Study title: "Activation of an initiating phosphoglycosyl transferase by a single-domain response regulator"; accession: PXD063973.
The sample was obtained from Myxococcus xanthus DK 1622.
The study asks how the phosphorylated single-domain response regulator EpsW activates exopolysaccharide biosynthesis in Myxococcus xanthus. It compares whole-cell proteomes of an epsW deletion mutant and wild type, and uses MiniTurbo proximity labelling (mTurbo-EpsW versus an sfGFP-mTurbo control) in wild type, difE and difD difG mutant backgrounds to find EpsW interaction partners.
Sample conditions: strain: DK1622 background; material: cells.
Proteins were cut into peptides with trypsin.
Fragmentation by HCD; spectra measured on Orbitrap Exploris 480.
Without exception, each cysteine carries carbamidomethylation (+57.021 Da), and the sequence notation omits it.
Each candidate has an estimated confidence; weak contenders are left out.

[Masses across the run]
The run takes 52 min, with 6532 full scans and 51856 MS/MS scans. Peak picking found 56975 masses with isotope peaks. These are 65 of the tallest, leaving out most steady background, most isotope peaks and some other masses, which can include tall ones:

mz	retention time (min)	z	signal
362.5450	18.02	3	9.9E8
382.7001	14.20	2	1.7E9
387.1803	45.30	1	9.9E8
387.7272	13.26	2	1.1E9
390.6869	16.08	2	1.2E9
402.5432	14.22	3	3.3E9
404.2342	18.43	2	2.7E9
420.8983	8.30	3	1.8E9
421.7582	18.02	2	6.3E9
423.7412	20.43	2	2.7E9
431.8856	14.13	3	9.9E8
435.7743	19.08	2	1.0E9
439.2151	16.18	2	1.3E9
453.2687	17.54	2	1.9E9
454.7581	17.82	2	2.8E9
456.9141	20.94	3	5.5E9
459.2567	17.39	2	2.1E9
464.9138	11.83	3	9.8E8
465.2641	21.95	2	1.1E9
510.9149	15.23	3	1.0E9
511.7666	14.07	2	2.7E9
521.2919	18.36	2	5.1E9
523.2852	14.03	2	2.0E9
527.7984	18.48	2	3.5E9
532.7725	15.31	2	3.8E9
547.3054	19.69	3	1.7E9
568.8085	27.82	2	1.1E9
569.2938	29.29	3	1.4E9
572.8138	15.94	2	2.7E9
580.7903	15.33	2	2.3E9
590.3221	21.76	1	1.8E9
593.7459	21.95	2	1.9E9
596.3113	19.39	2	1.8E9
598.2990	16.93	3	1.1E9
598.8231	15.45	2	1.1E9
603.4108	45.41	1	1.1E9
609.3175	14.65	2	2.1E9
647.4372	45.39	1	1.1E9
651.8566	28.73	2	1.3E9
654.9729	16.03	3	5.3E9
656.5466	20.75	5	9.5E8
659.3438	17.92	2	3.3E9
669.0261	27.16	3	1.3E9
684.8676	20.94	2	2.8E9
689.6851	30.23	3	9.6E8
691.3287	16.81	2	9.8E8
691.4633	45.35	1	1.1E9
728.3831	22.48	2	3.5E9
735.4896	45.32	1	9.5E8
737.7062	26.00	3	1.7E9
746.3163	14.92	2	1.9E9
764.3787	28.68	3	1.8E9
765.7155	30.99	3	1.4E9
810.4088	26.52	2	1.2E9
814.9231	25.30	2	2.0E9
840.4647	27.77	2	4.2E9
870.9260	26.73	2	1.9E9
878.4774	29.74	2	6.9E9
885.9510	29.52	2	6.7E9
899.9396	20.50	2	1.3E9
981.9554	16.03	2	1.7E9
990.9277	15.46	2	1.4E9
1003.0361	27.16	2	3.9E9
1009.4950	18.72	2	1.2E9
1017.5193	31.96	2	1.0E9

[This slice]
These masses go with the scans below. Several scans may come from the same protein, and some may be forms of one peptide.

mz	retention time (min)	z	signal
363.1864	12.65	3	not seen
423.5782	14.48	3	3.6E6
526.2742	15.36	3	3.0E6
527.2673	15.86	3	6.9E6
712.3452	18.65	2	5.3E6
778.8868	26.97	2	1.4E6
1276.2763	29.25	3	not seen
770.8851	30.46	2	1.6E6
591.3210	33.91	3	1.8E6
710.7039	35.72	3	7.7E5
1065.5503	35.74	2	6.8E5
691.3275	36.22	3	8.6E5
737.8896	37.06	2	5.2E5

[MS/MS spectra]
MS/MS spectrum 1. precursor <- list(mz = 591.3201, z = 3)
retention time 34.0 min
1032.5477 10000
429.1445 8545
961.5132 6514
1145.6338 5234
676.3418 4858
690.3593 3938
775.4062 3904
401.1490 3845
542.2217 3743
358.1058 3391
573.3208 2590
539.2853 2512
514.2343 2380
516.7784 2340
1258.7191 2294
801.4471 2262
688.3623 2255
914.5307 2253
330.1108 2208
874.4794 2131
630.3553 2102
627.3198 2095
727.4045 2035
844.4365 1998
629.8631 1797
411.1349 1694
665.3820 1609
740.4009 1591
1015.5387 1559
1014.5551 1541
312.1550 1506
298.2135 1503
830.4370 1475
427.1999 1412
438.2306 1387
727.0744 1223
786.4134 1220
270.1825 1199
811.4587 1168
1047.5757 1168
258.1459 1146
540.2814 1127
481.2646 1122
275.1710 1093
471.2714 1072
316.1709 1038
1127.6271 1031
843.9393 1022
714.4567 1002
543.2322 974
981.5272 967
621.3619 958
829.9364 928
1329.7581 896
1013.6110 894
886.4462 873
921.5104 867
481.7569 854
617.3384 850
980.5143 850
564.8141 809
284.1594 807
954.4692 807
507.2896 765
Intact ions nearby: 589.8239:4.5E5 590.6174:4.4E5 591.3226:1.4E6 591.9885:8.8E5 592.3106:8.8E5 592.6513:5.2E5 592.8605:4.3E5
First choice: unassigned

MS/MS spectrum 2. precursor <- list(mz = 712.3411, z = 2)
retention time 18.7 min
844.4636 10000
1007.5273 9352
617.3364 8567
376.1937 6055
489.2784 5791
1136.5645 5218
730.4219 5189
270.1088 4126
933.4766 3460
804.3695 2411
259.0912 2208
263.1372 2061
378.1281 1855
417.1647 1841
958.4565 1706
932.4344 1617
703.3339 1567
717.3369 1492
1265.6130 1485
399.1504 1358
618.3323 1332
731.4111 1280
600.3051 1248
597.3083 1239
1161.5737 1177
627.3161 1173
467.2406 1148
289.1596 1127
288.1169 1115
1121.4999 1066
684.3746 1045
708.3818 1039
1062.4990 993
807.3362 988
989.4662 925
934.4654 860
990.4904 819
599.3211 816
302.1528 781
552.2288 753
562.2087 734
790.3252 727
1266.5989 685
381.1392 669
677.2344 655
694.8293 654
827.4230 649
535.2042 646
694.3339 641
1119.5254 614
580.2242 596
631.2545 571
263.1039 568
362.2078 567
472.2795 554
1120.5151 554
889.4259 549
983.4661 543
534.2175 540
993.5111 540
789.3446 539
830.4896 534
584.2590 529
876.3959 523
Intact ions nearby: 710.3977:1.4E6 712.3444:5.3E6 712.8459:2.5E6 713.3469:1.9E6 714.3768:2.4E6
First choice: GTEEYNLQLSNR 99%
Protein: OmpA family protein (MXAN_5152, Q1D218)
Matched peaks:
844.4636 10000 [y7]
1007.5273 9352 [y8]
617.3364 8567 [y5]
376.1937 6055 [y3]
489.2784 5791 [y4]
1136.5645 5218 [y9]
730.4219 5189 [y6]
270.1088 4126 [b3-H2O]
933.4766 3460 [?]
804.3695 2411 [?]
259.0912 2208 [internal EE]
263.1372 2061 [?]
378.1281 1855 [?]
417.1647 1841 [b4]
958.4565 1706 [?]
932.4344 1617 [?]
703.3339 1567 [p-H2O 2+]
717.3369 1492 [?]
1265.6130 1485 [y10]
399.1504 1358 [b4-H2O]
618.3323 1332 [?]
731.4111 1280 [?]
600.3051 1248 [y5-NH3]
597.3083 1239 [?]
1161.5737 1177 [?]
627.3161 1173 [?]
467.2406 1148 [?]
289.1596 1127 [y2]
288.1169 1115 [b3]
1121.4999 1066 [?]
684.3746 1045 [?]
708.3818 1039 [?]
1062.4990 993 [?]
807.3362 988 [?]
989.4662 925 [?]
934.4654 860 [?]
990.4904 819 [?]
599.3211 816 [y5-H2O]
302.1528 781 [?]
552.2288 753 [a5]
562.2087 734 [b5-H2O]
790.3252 727 [b7-NH3]
1266.5989 685 [?]
381.1392 669 [?]
677.2344 655 [b6-NH3]
694.8293 654 [?]
827.4230 649 [?]
535.2042 646 [?]
694.3339 641 [?]
1119.5254 614 [?]
580.2242 596 [b5]
631.2545 571 [?]
263.1039 568 [?]
362.2078 567 [?]
472.2795 554 [?]
1120.5151 554 [?]
889.4259 549 [?]
983.4661 543 [?]
534.2175 540 [?]
993.5111 540 [?]
789.3446 539 [b7-H2O]
830.4896 534 [?]
584.2590 529 [?]
876.3959 523 [?]

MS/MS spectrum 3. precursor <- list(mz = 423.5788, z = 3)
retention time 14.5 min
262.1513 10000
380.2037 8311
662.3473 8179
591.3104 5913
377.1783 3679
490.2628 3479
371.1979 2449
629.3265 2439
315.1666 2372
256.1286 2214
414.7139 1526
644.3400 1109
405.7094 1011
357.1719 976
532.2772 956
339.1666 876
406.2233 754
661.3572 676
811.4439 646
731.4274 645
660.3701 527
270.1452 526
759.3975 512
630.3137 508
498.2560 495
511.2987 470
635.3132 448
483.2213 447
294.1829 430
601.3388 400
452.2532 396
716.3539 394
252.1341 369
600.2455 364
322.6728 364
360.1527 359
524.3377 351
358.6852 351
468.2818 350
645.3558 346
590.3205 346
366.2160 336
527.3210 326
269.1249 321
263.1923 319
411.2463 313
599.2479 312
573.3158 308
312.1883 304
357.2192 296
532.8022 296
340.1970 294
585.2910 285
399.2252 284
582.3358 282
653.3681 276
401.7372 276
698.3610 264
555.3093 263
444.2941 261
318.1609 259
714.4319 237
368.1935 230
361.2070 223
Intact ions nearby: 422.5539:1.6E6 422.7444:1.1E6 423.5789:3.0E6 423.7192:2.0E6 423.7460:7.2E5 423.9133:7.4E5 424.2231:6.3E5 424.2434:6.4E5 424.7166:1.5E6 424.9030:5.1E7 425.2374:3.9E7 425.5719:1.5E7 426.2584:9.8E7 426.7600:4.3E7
First choice: LKPTLSPGNVDK 90%
Protein: Putative NADH dehydrogenase/NAD(P)H nitroreductase MXAN_7067 (MXAN_7067, Q1CWP3)
Matched peaks:
262.1513 10000 [?]
380.2037 8311 [?]
662.3473 8179 [?]
591.3104 5913 [?]
377.1783 3679 [?]
490.2628 3479 [?]
371.1979 2449 [?]
629.3265 2439 [y6]
315.1666 2372 [y6 2+]
256.1286 2214 [?]
414.7139 1526 [?]
644.3400 1109 [?]
405.7094 1011 [?]
357.1719 976 [?]
532.2772 956 [y5]
339.1666 876 [?]
406.2233 754 [y8-H2O 2+]
661.3572 676 [?]
811.4439 646 [y8-H2O]
731.4274 645 [?]
660.3701 527 [?]
270.1452 526 [?]
759.3975 512 [?]
630.3137 508 [?]
498.2560 495 [?]
511.2987 470 [?]
635.3132 448 [?]
483.2213 447 [?]
294.1829 430 [?]
601.3388 400 [?]
452.2532 396 [?]
716.3539 394 [y7]
252.1341 369 [?]
600.2455 364 [?]
322.6728 364 [?]
360.1527 359 [?]
524.3377 351 [?]
358.6852 351 [y7 2+]
468.2818 350 [?]
645.3558 346 [?]
590.3205 346 [?]
366.2160 336 [?]
527.3210 326 [?]
269.1249 321 [?]
263.1923 319 [?]
411.2463 313 [?]
599.2479 312 [?]
573.3158 308 [?]
312.1883 304 [b6-NH3 2+]
357.2192 296 [?]
532.8022 296 [?]
340.1970 294 [?]
585.2910 285 [?]
399.2252 284 [?]
582.3358 282 [?]
653.3681 276 [?]
401.7372 276 [?]
698.3610 264 [?]
555.3093 263 [?]
444.2941 261 [?]
318.1609 259 [?]
714.4319 237 [?]
368.1935 230 [?]
361.2070 223 [y3]

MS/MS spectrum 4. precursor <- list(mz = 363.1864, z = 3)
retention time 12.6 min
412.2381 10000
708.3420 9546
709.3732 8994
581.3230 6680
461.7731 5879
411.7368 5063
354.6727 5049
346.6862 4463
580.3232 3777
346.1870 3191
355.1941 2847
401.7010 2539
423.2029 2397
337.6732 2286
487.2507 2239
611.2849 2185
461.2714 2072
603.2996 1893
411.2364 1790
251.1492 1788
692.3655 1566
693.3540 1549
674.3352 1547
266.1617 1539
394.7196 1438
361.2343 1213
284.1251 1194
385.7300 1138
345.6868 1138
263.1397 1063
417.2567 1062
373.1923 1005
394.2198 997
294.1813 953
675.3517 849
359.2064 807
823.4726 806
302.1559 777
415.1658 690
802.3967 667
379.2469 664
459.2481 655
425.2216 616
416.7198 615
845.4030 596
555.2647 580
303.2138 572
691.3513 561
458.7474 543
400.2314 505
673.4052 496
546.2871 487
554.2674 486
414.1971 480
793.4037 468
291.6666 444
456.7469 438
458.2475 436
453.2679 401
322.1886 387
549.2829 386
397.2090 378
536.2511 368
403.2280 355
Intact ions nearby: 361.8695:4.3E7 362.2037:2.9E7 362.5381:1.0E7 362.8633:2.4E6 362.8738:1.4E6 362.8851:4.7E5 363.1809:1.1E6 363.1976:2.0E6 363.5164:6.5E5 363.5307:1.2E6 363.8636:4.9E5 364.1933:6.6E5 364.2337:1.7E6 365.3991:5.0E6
First choice: no reliable match
Seems to contain ions of: IKHPGEMFK (3+, m/z 362.86): y2 294.1813, b3 379.2469, y3 425.2216, y4 554.2674, y5 611.2849, y6 708.3420, b7 793.4037, y7 845.4030

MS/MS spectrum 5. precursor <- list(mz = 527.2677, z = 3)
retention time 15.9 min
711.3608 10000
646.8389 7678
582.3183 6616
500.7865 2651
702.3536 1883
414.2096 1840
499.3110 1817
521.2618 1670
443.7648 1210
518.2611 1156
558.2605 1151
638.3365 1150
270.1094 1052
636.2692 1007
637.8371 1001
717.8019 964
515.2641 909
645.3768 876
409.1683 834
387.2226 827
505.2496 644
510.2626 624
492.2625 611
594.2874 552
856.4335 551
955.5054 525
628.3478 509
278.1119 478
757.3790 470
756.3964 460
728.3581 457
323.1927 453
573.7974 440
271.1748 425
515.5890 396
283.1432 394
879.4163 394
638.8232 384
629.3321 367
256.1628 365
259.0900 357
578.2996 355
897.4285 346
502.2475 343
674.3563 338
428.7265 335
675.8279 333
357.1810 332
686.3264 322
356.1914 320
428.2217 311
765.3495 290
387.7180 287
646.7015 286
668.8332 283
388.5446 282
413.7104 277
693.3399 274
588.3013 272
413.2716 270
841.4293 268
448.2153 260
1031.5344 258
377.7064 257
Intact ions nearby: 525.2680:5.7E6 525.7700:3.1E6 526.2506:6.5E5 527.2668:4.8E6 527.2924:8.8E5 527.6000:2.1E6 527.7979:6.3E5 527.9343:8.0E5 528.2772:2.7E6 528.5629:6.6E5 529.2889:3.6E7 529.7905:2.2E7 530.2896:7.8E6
First choice: GTEEYNLQLSNRR 99%
Protein: OmpA family protein (MXAN_5152, Q1D218)
Matched peaks:
711.3608 10000 [y11 2+]
646.8389 7678 [y10 2+]
582.3183 6616 [y9 2+]
500.7865 2651 [y8 2+]
702.3536 1883 [y11-H2O 2+]
414.2096 1840 [?]
499.3110 1817 [?]
521.2618 1670 [p-H2O 3+]
443.7648 1210 [y7 2+]
518.2611 1156 [?]
558.2605 1151 [?]
638.3365 1150 [y10-H2O 2+ 13C]
270.1094 1052 [b3-H2O]
636.2692 1007 [?]
637.8371 1001 [y10-H2O 2+]
717.8019 964 [?]
515.2641 909 [y4-NH3]
645.3768 876 [y5]
409.1683 834 [?]
387.2226 827 [y6 2+]
505.2496 644 [?]
510.2626 624 [?]
492.2625 611 [?]
594.2874 552 [?]
856.4335 551 [?]
955.5054 525 [?]
628.3478 509 [y5-NH3]
278.1119 478 [internal YN]
757.3790 470 [?]
756.3964 460 [?]
728.3581 457 [?]
323.1927 453 [y5 2+]
573.7974 440 [?]
271.1748 425 [?]
515.5890 396 [?]
283.1432 394 [?]
879.4163 394 [?]
638.8232 384 [?]
629.3321 367 [?]
256.1628 365 [?]
259.0900 357 [?]
578.2996 355 [?]
897.4285 346 [?]
502.2475 343 [?]
674.3563 338 [?]
428.7265 335 [?]
675.8279 333 [?]
357.1810 332 [?]
686.3264 322 [?]
356.1914 320 [internal NLQ]
428.2217 311 [?]
765.3495 290 [?]
387.7180 287 [?]
646.7015 286 [?]
668.8332 283 [?]
388.5446 282 [?]
413.7104 277 [?]
693.3399 274 [?]
588.3013 272 [?]
413.2716 270 [?]
841.4293 268 [?]
448.2153 260 [?]
1031.5344 258 [?]
377.7064 257 [?]

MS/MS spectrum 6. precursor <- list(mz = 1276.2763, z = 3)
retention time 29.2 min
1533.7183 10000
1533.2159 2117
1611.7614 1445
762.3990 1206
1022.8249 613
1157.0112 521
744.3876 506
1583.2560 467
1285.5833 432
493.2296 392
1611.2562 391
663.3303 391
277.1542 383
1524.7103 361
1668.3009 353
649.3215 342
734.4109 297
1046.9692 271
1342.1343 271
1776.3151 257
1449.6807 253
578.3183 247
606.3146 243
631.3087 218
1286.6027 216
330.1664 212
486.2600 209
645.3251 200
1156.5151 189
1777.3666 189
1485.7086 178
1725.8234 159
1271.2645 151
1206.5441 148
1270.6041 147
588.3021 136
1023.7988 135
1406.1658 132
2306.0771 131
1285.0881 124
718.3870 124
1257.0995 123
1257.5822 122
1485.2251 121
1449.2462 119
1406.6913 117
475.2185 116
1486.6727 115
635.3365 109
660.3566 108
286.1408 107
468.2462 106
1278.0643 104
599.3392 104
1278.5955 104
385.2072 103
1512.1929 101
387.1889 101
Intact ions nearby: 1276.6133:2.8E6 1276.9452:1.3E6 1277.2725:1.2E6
First choice: YLTDLGVPASQLGTVGYGETRPVNSASSEDAWSENR 60% / other 40%
Protein: OmpA family protein (MXAN_5152, Q1D218), if the peptide is right
Matched peaks:
1533.7183 10000 [?]
1533.2159 2117 [b30 2+]
1611.7614 1445 [y31 2+ 13C]
762.3990 1206 [b7]
1022.8249 613 [?]
1157.0112 521 [?]
744.3876 506 [b7-H2O]
1583.2560 467 [?]
1285.5833 432 [?]
493.2296 392 [b4]
1611.2562 391 [y31 2+]
663.3303 391 [b6]
277.1542 383 [b2]
1524.7103 361 [b30-NH3 2+]
1668.3009 353 [?]
649.3215 342 [?]
734.4109 297 [a7]
1046.9692 271 [?]
1342.1343 271 [?]
1776.3151 257 [?]
1449.6807 253 [?]
578.3183 247 [a5]
606.3146 243 [b5]
631.3087 218 [?]
1286.6027 216 [?]
330.1664 212 [internal LTD]
486.2600 209 [?]
645.3251 200 [b6-H2O]
1156.5151 189 [y21 2+]
1777.3666 189 [?]
1485.7086 178 [?]
1725.8234 159 [?]
1271.2645 151 [?]
1206.5441 148 [?]
1270.6041 147 [p-NH3 3+]
588.3021 136 [b5-H2O]
1023.7988 135 [?]
1406.1658 132 [?]
2306.0771 131 [?]
1285.0881 124 [y24 2+]
718.3870 124 [?]
1257.0995 123 [?]
1257.5822 122 [?]
1485.2251 121 [?]
1449.2462 119 [?]
1406.6913 117 [?]
475.2185 116 [b4-H2O]
1486.6727 115 [?]
635.3365 109 [a6]
660.3566 108 [?]
286.1408 107 [internal DLG]
468.2462 106 [?]
1278.0643 104 [?]
599.3392 104 [?]
1278.5955 104 [?]
385.2072 103 [internal DLGV]
1512.1929 101 [?]
387.1889 101 [internal TDLG]

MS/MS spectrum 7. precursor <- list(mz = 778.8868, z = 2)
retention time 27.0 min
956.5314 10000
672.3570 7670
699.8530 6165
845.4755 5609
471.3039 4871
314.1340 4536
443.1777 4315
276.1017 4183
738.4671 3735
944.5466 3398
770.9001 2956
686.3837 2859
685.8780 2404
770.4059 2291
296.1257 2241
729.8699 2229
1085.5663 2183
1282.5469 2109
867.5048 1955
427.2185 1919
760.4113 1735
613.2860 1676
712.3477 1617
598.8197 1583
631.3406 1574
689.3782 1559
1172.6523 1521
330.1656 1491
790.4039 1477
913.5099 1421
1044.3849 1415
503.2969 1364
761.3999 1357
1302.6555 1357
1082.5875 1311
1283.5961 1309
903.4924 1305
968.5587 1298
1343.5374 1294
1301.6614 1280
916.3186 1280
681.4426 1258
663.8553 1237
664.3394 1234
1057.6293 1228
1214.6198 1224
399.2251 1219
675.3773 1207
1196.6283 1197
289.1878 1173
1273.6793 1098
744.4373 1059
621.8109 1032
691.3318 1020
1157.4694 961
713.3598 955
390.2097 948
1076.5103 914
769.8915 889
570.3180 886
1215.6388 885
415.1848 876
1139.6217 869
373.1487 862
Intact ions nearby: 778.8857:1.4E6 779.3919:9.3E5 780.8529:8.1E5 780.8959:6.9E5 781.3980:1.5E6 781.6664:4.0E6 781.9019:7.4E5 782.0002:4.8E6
First choice: SAPSEEPVAWLSQR 99%
Protein: ActC (MXAN_3215, Q1D7F7)
Matched peaks:
956.5314 10000 [y8]
672.3570 7670 [y5-NH3]
699.8530 6165 [y12 2+]
845.4755 5609 [?]
471.3039 4871 [?]
314.1340 4536 [internal PSE]
443.1777 4315 [internal PSEE]
276.1017 4183 [?]
738.4671 3735 [?]
944.5466 3398 [?]
770.9001 2956 [?]
686.3837 2859 [?]
685.8780 2404 [?]
770.4059 2291 [?]
296.1257 2241 [internal PSE-H2O]
729.8699 2229 [?]
1085.5663 2183 [y9]
1282.5469 2109 [?]
867.5048 1955 [?]
427.2185 1919 [?]
760.4113 1735 [y6]
613.2860 1676 [?]
712.3477 1617 [?]
598.8197 1583 [?]
631.3406 1574 [?]
689.3782 1559 [y5]
1172.6523 1521 [?]
330.1656 1491 [?]
790.4039 1477 [?]
913.5099 1421 [?]
1044.3849 1415 [?]
503.2969 1364 [y4]
761.3999 1357 [?]
1302.6555 1357 [y11 13C]
1082.5875 1311 [?]
1283.5961 1309 [?]
903.4924 1305 [?]
968.5587 1298 [?]
1343.5374 1294 [?]
1301.6614 1280 [y11]
916.3186 1280 [?]
681.4426 1258 [?]
663.8553 1237 [?]
664.3394 1234 [?]
1057.6293 1228 [?]
1214.6198 1224 [y10]
399.2251 1219 [?]
675.3773 1207 [?]
1196.6283 1197 [y10-H2O]
289.1878 1173 [?]
1273.6793 1098 [?]
744.4373 1059 [?]
621.8109 1032 [?]
691.3318 1020 [y12-NH3 2+]
1157.4694 961 [?]
713.3598 955 [?]
390.2097 948 [y3]
1076.5103 914 [?]
769.8915 889 [p-H2O 2+]
570.3180 886 [?]
1215.6388 885 [?]
415.1848 876 [?]
1139.6217 869 [?]
373.1487 862 [?]

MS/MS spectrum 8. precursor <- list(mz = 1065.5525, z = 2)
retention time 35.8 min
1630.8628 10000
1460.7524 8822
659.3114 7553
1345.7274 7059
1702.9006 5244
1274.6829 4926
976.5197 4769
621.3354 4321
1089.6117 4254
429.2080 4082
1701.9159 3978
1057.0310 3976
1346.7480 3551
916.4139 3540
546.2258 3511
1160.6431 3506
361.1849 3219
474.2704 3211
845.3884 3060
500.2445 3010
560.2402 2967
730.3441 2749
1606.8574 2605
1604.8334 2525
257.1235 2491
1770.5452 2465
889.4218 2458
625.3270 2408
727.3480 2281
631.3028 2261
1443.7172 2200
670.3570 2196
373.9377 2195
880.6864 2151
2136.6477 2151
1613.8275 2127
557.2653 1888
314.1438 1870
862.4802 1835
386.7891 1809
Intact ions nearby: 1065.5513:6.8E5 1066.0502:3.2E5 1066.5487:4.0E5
First choice: ATQQAGLDANALNQLFLDAR 99%
Protein: Putative NADH dehydrogenase/NAD(P)H nitroreductase MXAN_7067 (MXAN_7067, Q1CWP3)
Matched peaks:
1630.8628 10000 [y15]
1460.7524 8822 [y13]
659.3114 7553 [?]
1345.7274 7059 [y12]
1702.9006 5244 [?]
1274.6829 4926 [y11]
976.5197 4769 [y8]
621.3354 4321 [y5]
1089.6117 4254 [y9]
429.2080 4082 [b4]
1701.9159 3978 [y16]
1057.0310 3976 [p-NH3 2+]
1346.7480 3551 [?]
916.4139 3540 [?]
546.2258 3511 [?]
1160.6431 3506 [y10]
361.1849 3219 [y3]
474.2704 3211 [y4]
845.3884 3060 [?]
500.2445 3010 [b5]
560.2402 2967 [?]
730.3441 2749 [?]
1606.8574 2605 [?]
1604.8334 2525 [?]
257.1235 2491 [internal QQ]
1770.5452 2465 [?]
889.4218 2458 [?]
625.3270 2408 [?]
727.3480 2281 [?]
631.3028 2261 [?]
1443.7172 2200 [y13-NH3]
670.3570 2196 [b7]
373.9377 2195 [?]
880.6864 2151 [?]
2136.6477 2151 [?]
1613.8275 2127 [y15-NH3]
557.2653 1888 [b6]
314.1438 1870 [?]
862.4802 1835 [y7]
386.7891 1809 [?]

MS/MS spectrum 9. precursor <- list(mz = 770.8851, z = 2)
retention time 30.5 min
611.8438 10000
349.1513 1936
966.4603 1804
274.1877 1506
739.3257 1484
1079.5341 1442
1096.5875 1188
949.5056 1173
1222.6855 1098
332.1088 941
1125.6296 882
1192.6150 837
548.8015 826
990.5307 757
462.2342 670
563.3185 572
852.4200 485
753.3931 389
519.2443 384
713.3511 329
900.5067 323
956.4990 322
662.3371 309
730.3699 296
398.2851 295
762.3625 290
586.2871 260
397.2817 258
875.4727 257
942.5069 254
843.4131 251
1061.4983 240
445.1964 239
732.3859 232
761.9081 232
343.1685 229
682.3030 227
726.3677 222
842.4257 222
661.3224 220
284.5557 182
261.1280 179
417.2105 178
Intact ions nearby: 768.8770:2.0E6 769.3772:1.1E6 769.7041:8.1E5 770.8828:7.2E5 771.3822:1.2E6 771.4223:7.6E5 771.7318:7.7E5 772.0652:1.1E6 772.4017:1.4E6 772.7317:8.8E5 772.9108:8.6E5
First choice: SNFLINLGYGDAEK 99%
Protein: Putative NADH dehydrogenase/NAD(P)H nitroreductase MXAN_7067 (MXAN_7067, Q1CWP3)
Matched peaks:
611.8438 10000 [?]
349.1513 1936 [b3]
966.4603 1804 [y9]
274.1877 1506 [?]
739.3257 1484 [y7]
1079.5341 1442 [b10]
1096.5875 1188 [?]
949.5056 1173 [?]
1222.6855 1098 [?]
332.1088 941 [?]
1125.6296 882 [?]
1192.6150 837 [y11]
548.8015 826 [?]
990.5307 757 [?]
462.2342 670 [b4]
563.3185 572 [?]
852.4200 485 [y8]
753.3931 389 [?]
519.2443 384 [y5]
713.3511 329 [?]
900.5067 323 [?]
956.4990 322 [?]
662.3371 309 [?]
730.3699 296 [?]
398.2851 295 [?]
762.3625 290 [p-NH3 2+]
586.2871 260 [?]
397.2817 258 [?]
875.4727 257 [?]
942.5069 254 [?]
843.4131 251 [?]
1061.4983 240 [?]
445.1964 239 [y4-NH3]
732.3859 232 [?]
761.9081 232 [?]
343.1685 229 [?]
682.3030 227 [y6]
726.3677 222 [?]
842.4257 222 [b8-NH3]
661.3224 220 [?]
284.5557 182 [?]
261.1280 179 [?]
417.2105 178 [?]

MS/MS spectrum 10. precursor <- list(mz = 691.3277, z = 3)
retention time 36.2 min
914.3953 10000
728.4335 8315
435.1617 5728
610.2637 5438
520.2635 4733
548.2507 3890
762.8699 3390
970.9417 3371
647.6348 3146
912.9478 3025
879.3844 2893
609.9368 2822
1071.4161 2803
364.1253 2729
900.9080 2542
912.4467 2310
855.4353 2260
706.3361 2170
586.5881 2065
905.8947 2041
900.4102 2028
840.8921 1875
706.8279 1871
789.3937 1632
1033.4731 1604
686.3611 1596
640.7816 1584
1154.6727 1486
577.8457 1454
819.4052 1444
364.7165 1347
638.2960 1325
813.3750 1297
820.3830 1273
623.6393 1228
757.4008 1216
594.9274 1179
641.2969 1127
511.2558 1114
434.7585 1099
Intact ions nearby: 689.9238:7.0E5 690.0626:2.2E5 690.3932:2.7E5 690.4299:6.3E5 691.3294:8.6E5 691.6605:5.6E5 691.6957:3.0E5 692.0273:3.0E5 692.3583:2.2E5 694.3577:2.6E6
First choice: unassigned

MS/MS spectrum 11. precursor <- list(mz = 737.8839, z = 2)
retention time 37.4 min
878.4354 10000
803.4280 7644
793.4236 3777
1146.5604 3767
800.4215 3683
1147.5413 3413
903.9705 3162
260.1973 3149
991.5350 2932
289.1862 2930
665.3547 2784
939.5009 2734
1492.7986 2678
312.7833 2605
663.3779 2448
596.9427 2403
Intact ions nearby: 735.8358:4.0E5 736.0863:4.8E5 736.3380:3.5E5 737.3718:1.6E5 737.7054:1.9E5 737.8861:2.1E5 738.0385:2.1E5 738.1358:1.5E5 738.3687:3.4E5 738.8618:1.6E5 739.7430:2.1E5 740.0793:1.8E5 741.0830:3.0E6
First choice: not identified

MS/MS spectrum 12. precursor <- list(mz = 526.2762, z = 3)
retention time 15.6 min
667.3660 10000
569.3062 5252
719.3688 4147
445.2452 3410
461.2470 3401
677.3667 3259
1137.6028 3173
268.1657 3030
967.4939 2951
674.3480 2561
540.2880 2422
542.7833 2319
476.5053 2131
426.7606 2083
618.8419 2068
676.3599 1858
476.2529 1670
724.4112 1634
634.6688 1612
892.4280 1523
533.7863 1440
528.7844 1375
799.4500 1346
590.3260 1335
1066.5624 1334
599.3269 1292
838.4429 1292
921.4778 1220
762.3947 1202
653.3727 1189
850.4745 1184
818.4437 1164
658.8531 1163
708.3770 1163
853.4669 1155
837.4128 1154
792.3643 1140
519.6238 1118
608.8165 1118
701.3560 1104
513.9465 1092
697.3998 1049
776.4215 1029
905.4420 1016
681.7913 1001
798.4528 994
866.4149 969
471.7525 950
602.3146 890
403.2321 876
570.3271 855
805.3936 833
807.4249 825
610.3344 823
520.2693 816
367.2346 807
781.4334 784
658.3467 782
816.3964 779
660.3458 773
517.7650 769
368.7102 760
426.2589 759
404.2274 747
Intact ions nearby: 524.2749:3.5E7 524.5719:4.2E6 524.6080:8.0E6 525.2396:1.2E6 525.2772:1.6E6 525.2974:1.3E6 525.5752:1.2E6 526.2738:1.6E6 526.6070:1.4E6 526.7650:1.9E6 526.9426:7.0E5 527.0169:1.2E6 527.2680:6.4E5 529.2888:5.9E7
First choice: DQPVAVNEALHQQK 99%
Protein: Uncharacterized protein (MXAN_5175, Q1D1Z5)
Matched peaks:
667.3660 10000 [y12 2+]
569.3062 5252 [y10 2+]
719.3688 4147 [?]
445.2452 3410 [y12 3+]
461.2470 3401 [?]
677.3667 3259 [?]
1137.6028 3173 [y10]
268.1657 3030 [internal PVA]
967.4939 2951 [y8]
674.3480 2561 [?]
540.2880 2422 [y4]
542.7833 2319 [?]
476.5053 2131 [?]
426.7606 2083 [?]
618.8419 2068 [y11 2+]
676.3599 1858 [?]
476.2529 1670 [?]
724.4112 1634 [y6]
634.6688 1612 [?]
892.4280 1523 [?]
533.7863 1440 [y9 2+]
528.7844 1375 [?]
799.4500 1346 [?]
590.3260 1335 [?]
1066.5624 1334 [y9]
599.3269 1292 [?]
838.4429 1292 [?]
921.4778 1220 [?]
762.3947 1202 [?]
653.3727 1189 [y5]
850.4745 1184 [?]
818.4437 1164 [?]
658.8531 1163 [y12-NH3 2+]
708.3770 1163 [?]
853.4669 1155 [y7]
837.4128 1154 [?]
792.3643 1140 [?]
519.6238 1118 [?]
608.8165 1118 [?]
701.3560 1104 [?]
513.9465 1092 [?]
697.3998 1049 [?]
776.4215 1029 [?]
905.4420 1016 [?]
681.7913 1001 [?]
798.4528 994 [?]
866.4149 969 [?]
471.7525 950 [?]
602.3146 890 [?]
403.2321 876 [y3]
570.3271 855 [?]
805.3936 833 [?]
807.4249 825 [?]
610.3344 823 [y11-NH3 2+]
520.2693 816 [p-H2O 3+]
367.2346 807 [internal PVAV]
781.4334 784 [?]
658.3467 782 [?]
816.3964 779 [?]
660.3458 773 [?]
517.7650 769 [?]
368.7102 760 [?]
426.2589 759 [?]
404.2274 747 [?]

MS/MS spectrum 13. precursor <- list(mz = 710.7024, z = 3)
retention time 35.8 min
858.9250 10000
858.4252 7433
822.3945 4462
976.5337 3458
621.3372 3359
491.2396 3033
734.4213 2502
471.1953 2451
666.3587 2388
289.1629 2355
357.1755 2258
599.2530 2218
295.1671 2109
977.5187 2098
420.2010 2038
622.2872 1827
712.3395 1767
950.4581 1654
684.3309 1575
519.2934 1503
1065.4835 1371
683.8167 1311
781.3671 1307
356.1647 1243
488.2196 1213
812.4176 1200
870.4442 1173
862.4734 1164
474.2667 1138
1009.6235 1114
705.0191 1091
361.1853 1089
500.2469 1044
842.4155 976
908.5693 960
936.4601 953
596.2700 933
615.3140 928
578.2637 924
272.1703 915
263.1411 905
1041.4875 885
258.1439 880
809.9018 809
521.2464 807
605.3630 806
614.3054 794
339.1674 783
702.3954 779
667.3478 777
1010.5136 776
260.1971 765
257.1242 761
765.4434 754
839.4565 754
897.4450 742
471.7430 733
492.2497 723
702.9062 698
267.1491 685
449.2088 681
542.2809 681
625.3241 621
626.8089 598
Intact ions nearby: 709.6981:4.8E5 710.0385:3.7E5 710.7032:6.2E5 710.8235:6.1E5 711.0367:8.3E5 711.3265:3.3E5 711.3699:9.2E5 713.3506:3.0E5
Same neutral mass as scan 8, in a different charge state and at about the same time. The peaks in common include that scan's b5, y3, y4, y5, y7 and y8.
First choice: ATQQAGLDANALNQLFLDAR 90%
Protein: Putative NADH dehydrogenase/NAD(P)H nitroreductase MXAN_7067 (MXAN_7067, Q1CWP3)
Matched peaks:
858.9250 10000 [?]
858.4252 7433 [?]
822.3945 4462 [?]
976.5337 3458 [y8]
621.3372 3359 [y5]
491.2396 3033 [?]
734.4213 2502 [y6]
471.1953 2451 [?]
666.3587 2388 [?]
289.1629 2355 [?]
357.1755 2258 [?]
599.2530 2218 [?]
295.1671 2109 [?]
977.5187 2098 [?]
420.2010 2038 [?]
622.2872 1827 [?]
712.3395 1767 [?]
950.4581 1654 [?]
684.3309 1575 [?]
519.2934 1503 [?]
1065.4835 1371 [?]
683.8167 1311 [?]
781.3671 1307 [?]
356.1647 1243 [?]
488.2196 1213 [?]
812.4176 1200 [?]
870.4442 1173 [?]
862.4734 1164 [y7]
474.2667 1138 [y4]
1009.6235 1114 [?]
705.0191 1091 [p-NH3 3+]
361.1853 1089 [y3]
500.2469 1044 [b5]
842.4155 976 [?]
908.5693 960 [?]
936.4601 953 [?]
596.2700 933 [?]
615.3140 928 [?]
578.2637 924 [?]
272.1703 915 [?]
263.1411 905 [?]
1041.4875 885 [b11]
258.1439 880 [?]
809.9018 809 [?]
521.2464 807 [?]
605.3630 806 [?]
614.3054 794 [?]
339.1674 783 [?]
702.3954 779 [?]
667.3478 777 [?]
1010.5136 776 [?]
260.1971 765 [?]
257.1242 761 [?]
765.4434 754 [?]
839.4565 754 [?]
897.4450 742 [?]
471.7430 733 [?]
492.2497 723 [?]
702.9062 698 [?]
267.1491 685 [?]
449.2088 681 [?]
542.2809 681 [?]
625.3241 621 [?]
626.8089 598 [?]

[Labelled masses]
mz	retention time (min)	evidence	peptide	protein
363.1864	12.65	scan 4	unknown	-
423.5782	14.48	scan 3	LKPTLSPGNVDK	Putative NADH dehydrogenase/NAD(P)H nitroreductase MXAN_7067 (Q1CWP3)
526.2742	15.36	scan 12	DQPVAVNEALHQQK	Uncharacterized protein (Q1D1Z5)
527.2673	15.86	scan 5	GTEEYNLQLSNRR	OmpA family protein (Q1D218)
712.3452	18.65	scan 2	GTEEYNLQLSNR	OmpA family protein (Q1D218)
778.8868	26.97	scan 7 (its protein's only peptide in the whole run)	SAPSEEPVAWLSQR	ActC (Q1D7F7) (rests on one peptide)
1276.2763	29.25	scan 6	YLTDLGVPASQLGTVGYGETRPVNSASSEDAWSENR (uncertain)	OmpA family protein (Q1D218), if the peptide is right
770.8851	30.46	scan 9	SNFLINLGYGDAEK	Putative NADH dehydrogenase/NAD(P)H nitroreductase MXAN_7067 (Q1CWP3)
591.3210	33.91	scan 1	unknown	-
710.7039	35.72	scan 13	ATQQAGLDANALNQLFLDAR	Putative NADH dehydrogenase/NAD(P)H nitroreductase MXAN_7067 (Q1CWP3)
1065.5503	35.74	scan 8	ATQQAGLDANALNQLFLDAR	Putative NADH dehydrogenase/NAD(P)H nitroreductase MXAN_7067 (Q1CWP3)
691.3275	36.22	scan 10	unknown	-
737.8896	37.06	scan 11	unknown	-

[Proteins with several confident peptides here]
- Scans 2 and 5: 2 peptides of OmpA family protein (MXAN_5152, Q1D218). These scans cover residues 189-201 of its 249 residues. Scan 6 may belong here too.
- Scans 3, 8, 9 and 13: 3 peptides of Putative NADH dehydrogenase/NAD(P)H nitroreductase MXAN_7067 (MXAN_7067, Q1CWP3). These scans cover residues 2-21, 69-80 and 170-183 of its 200 residues.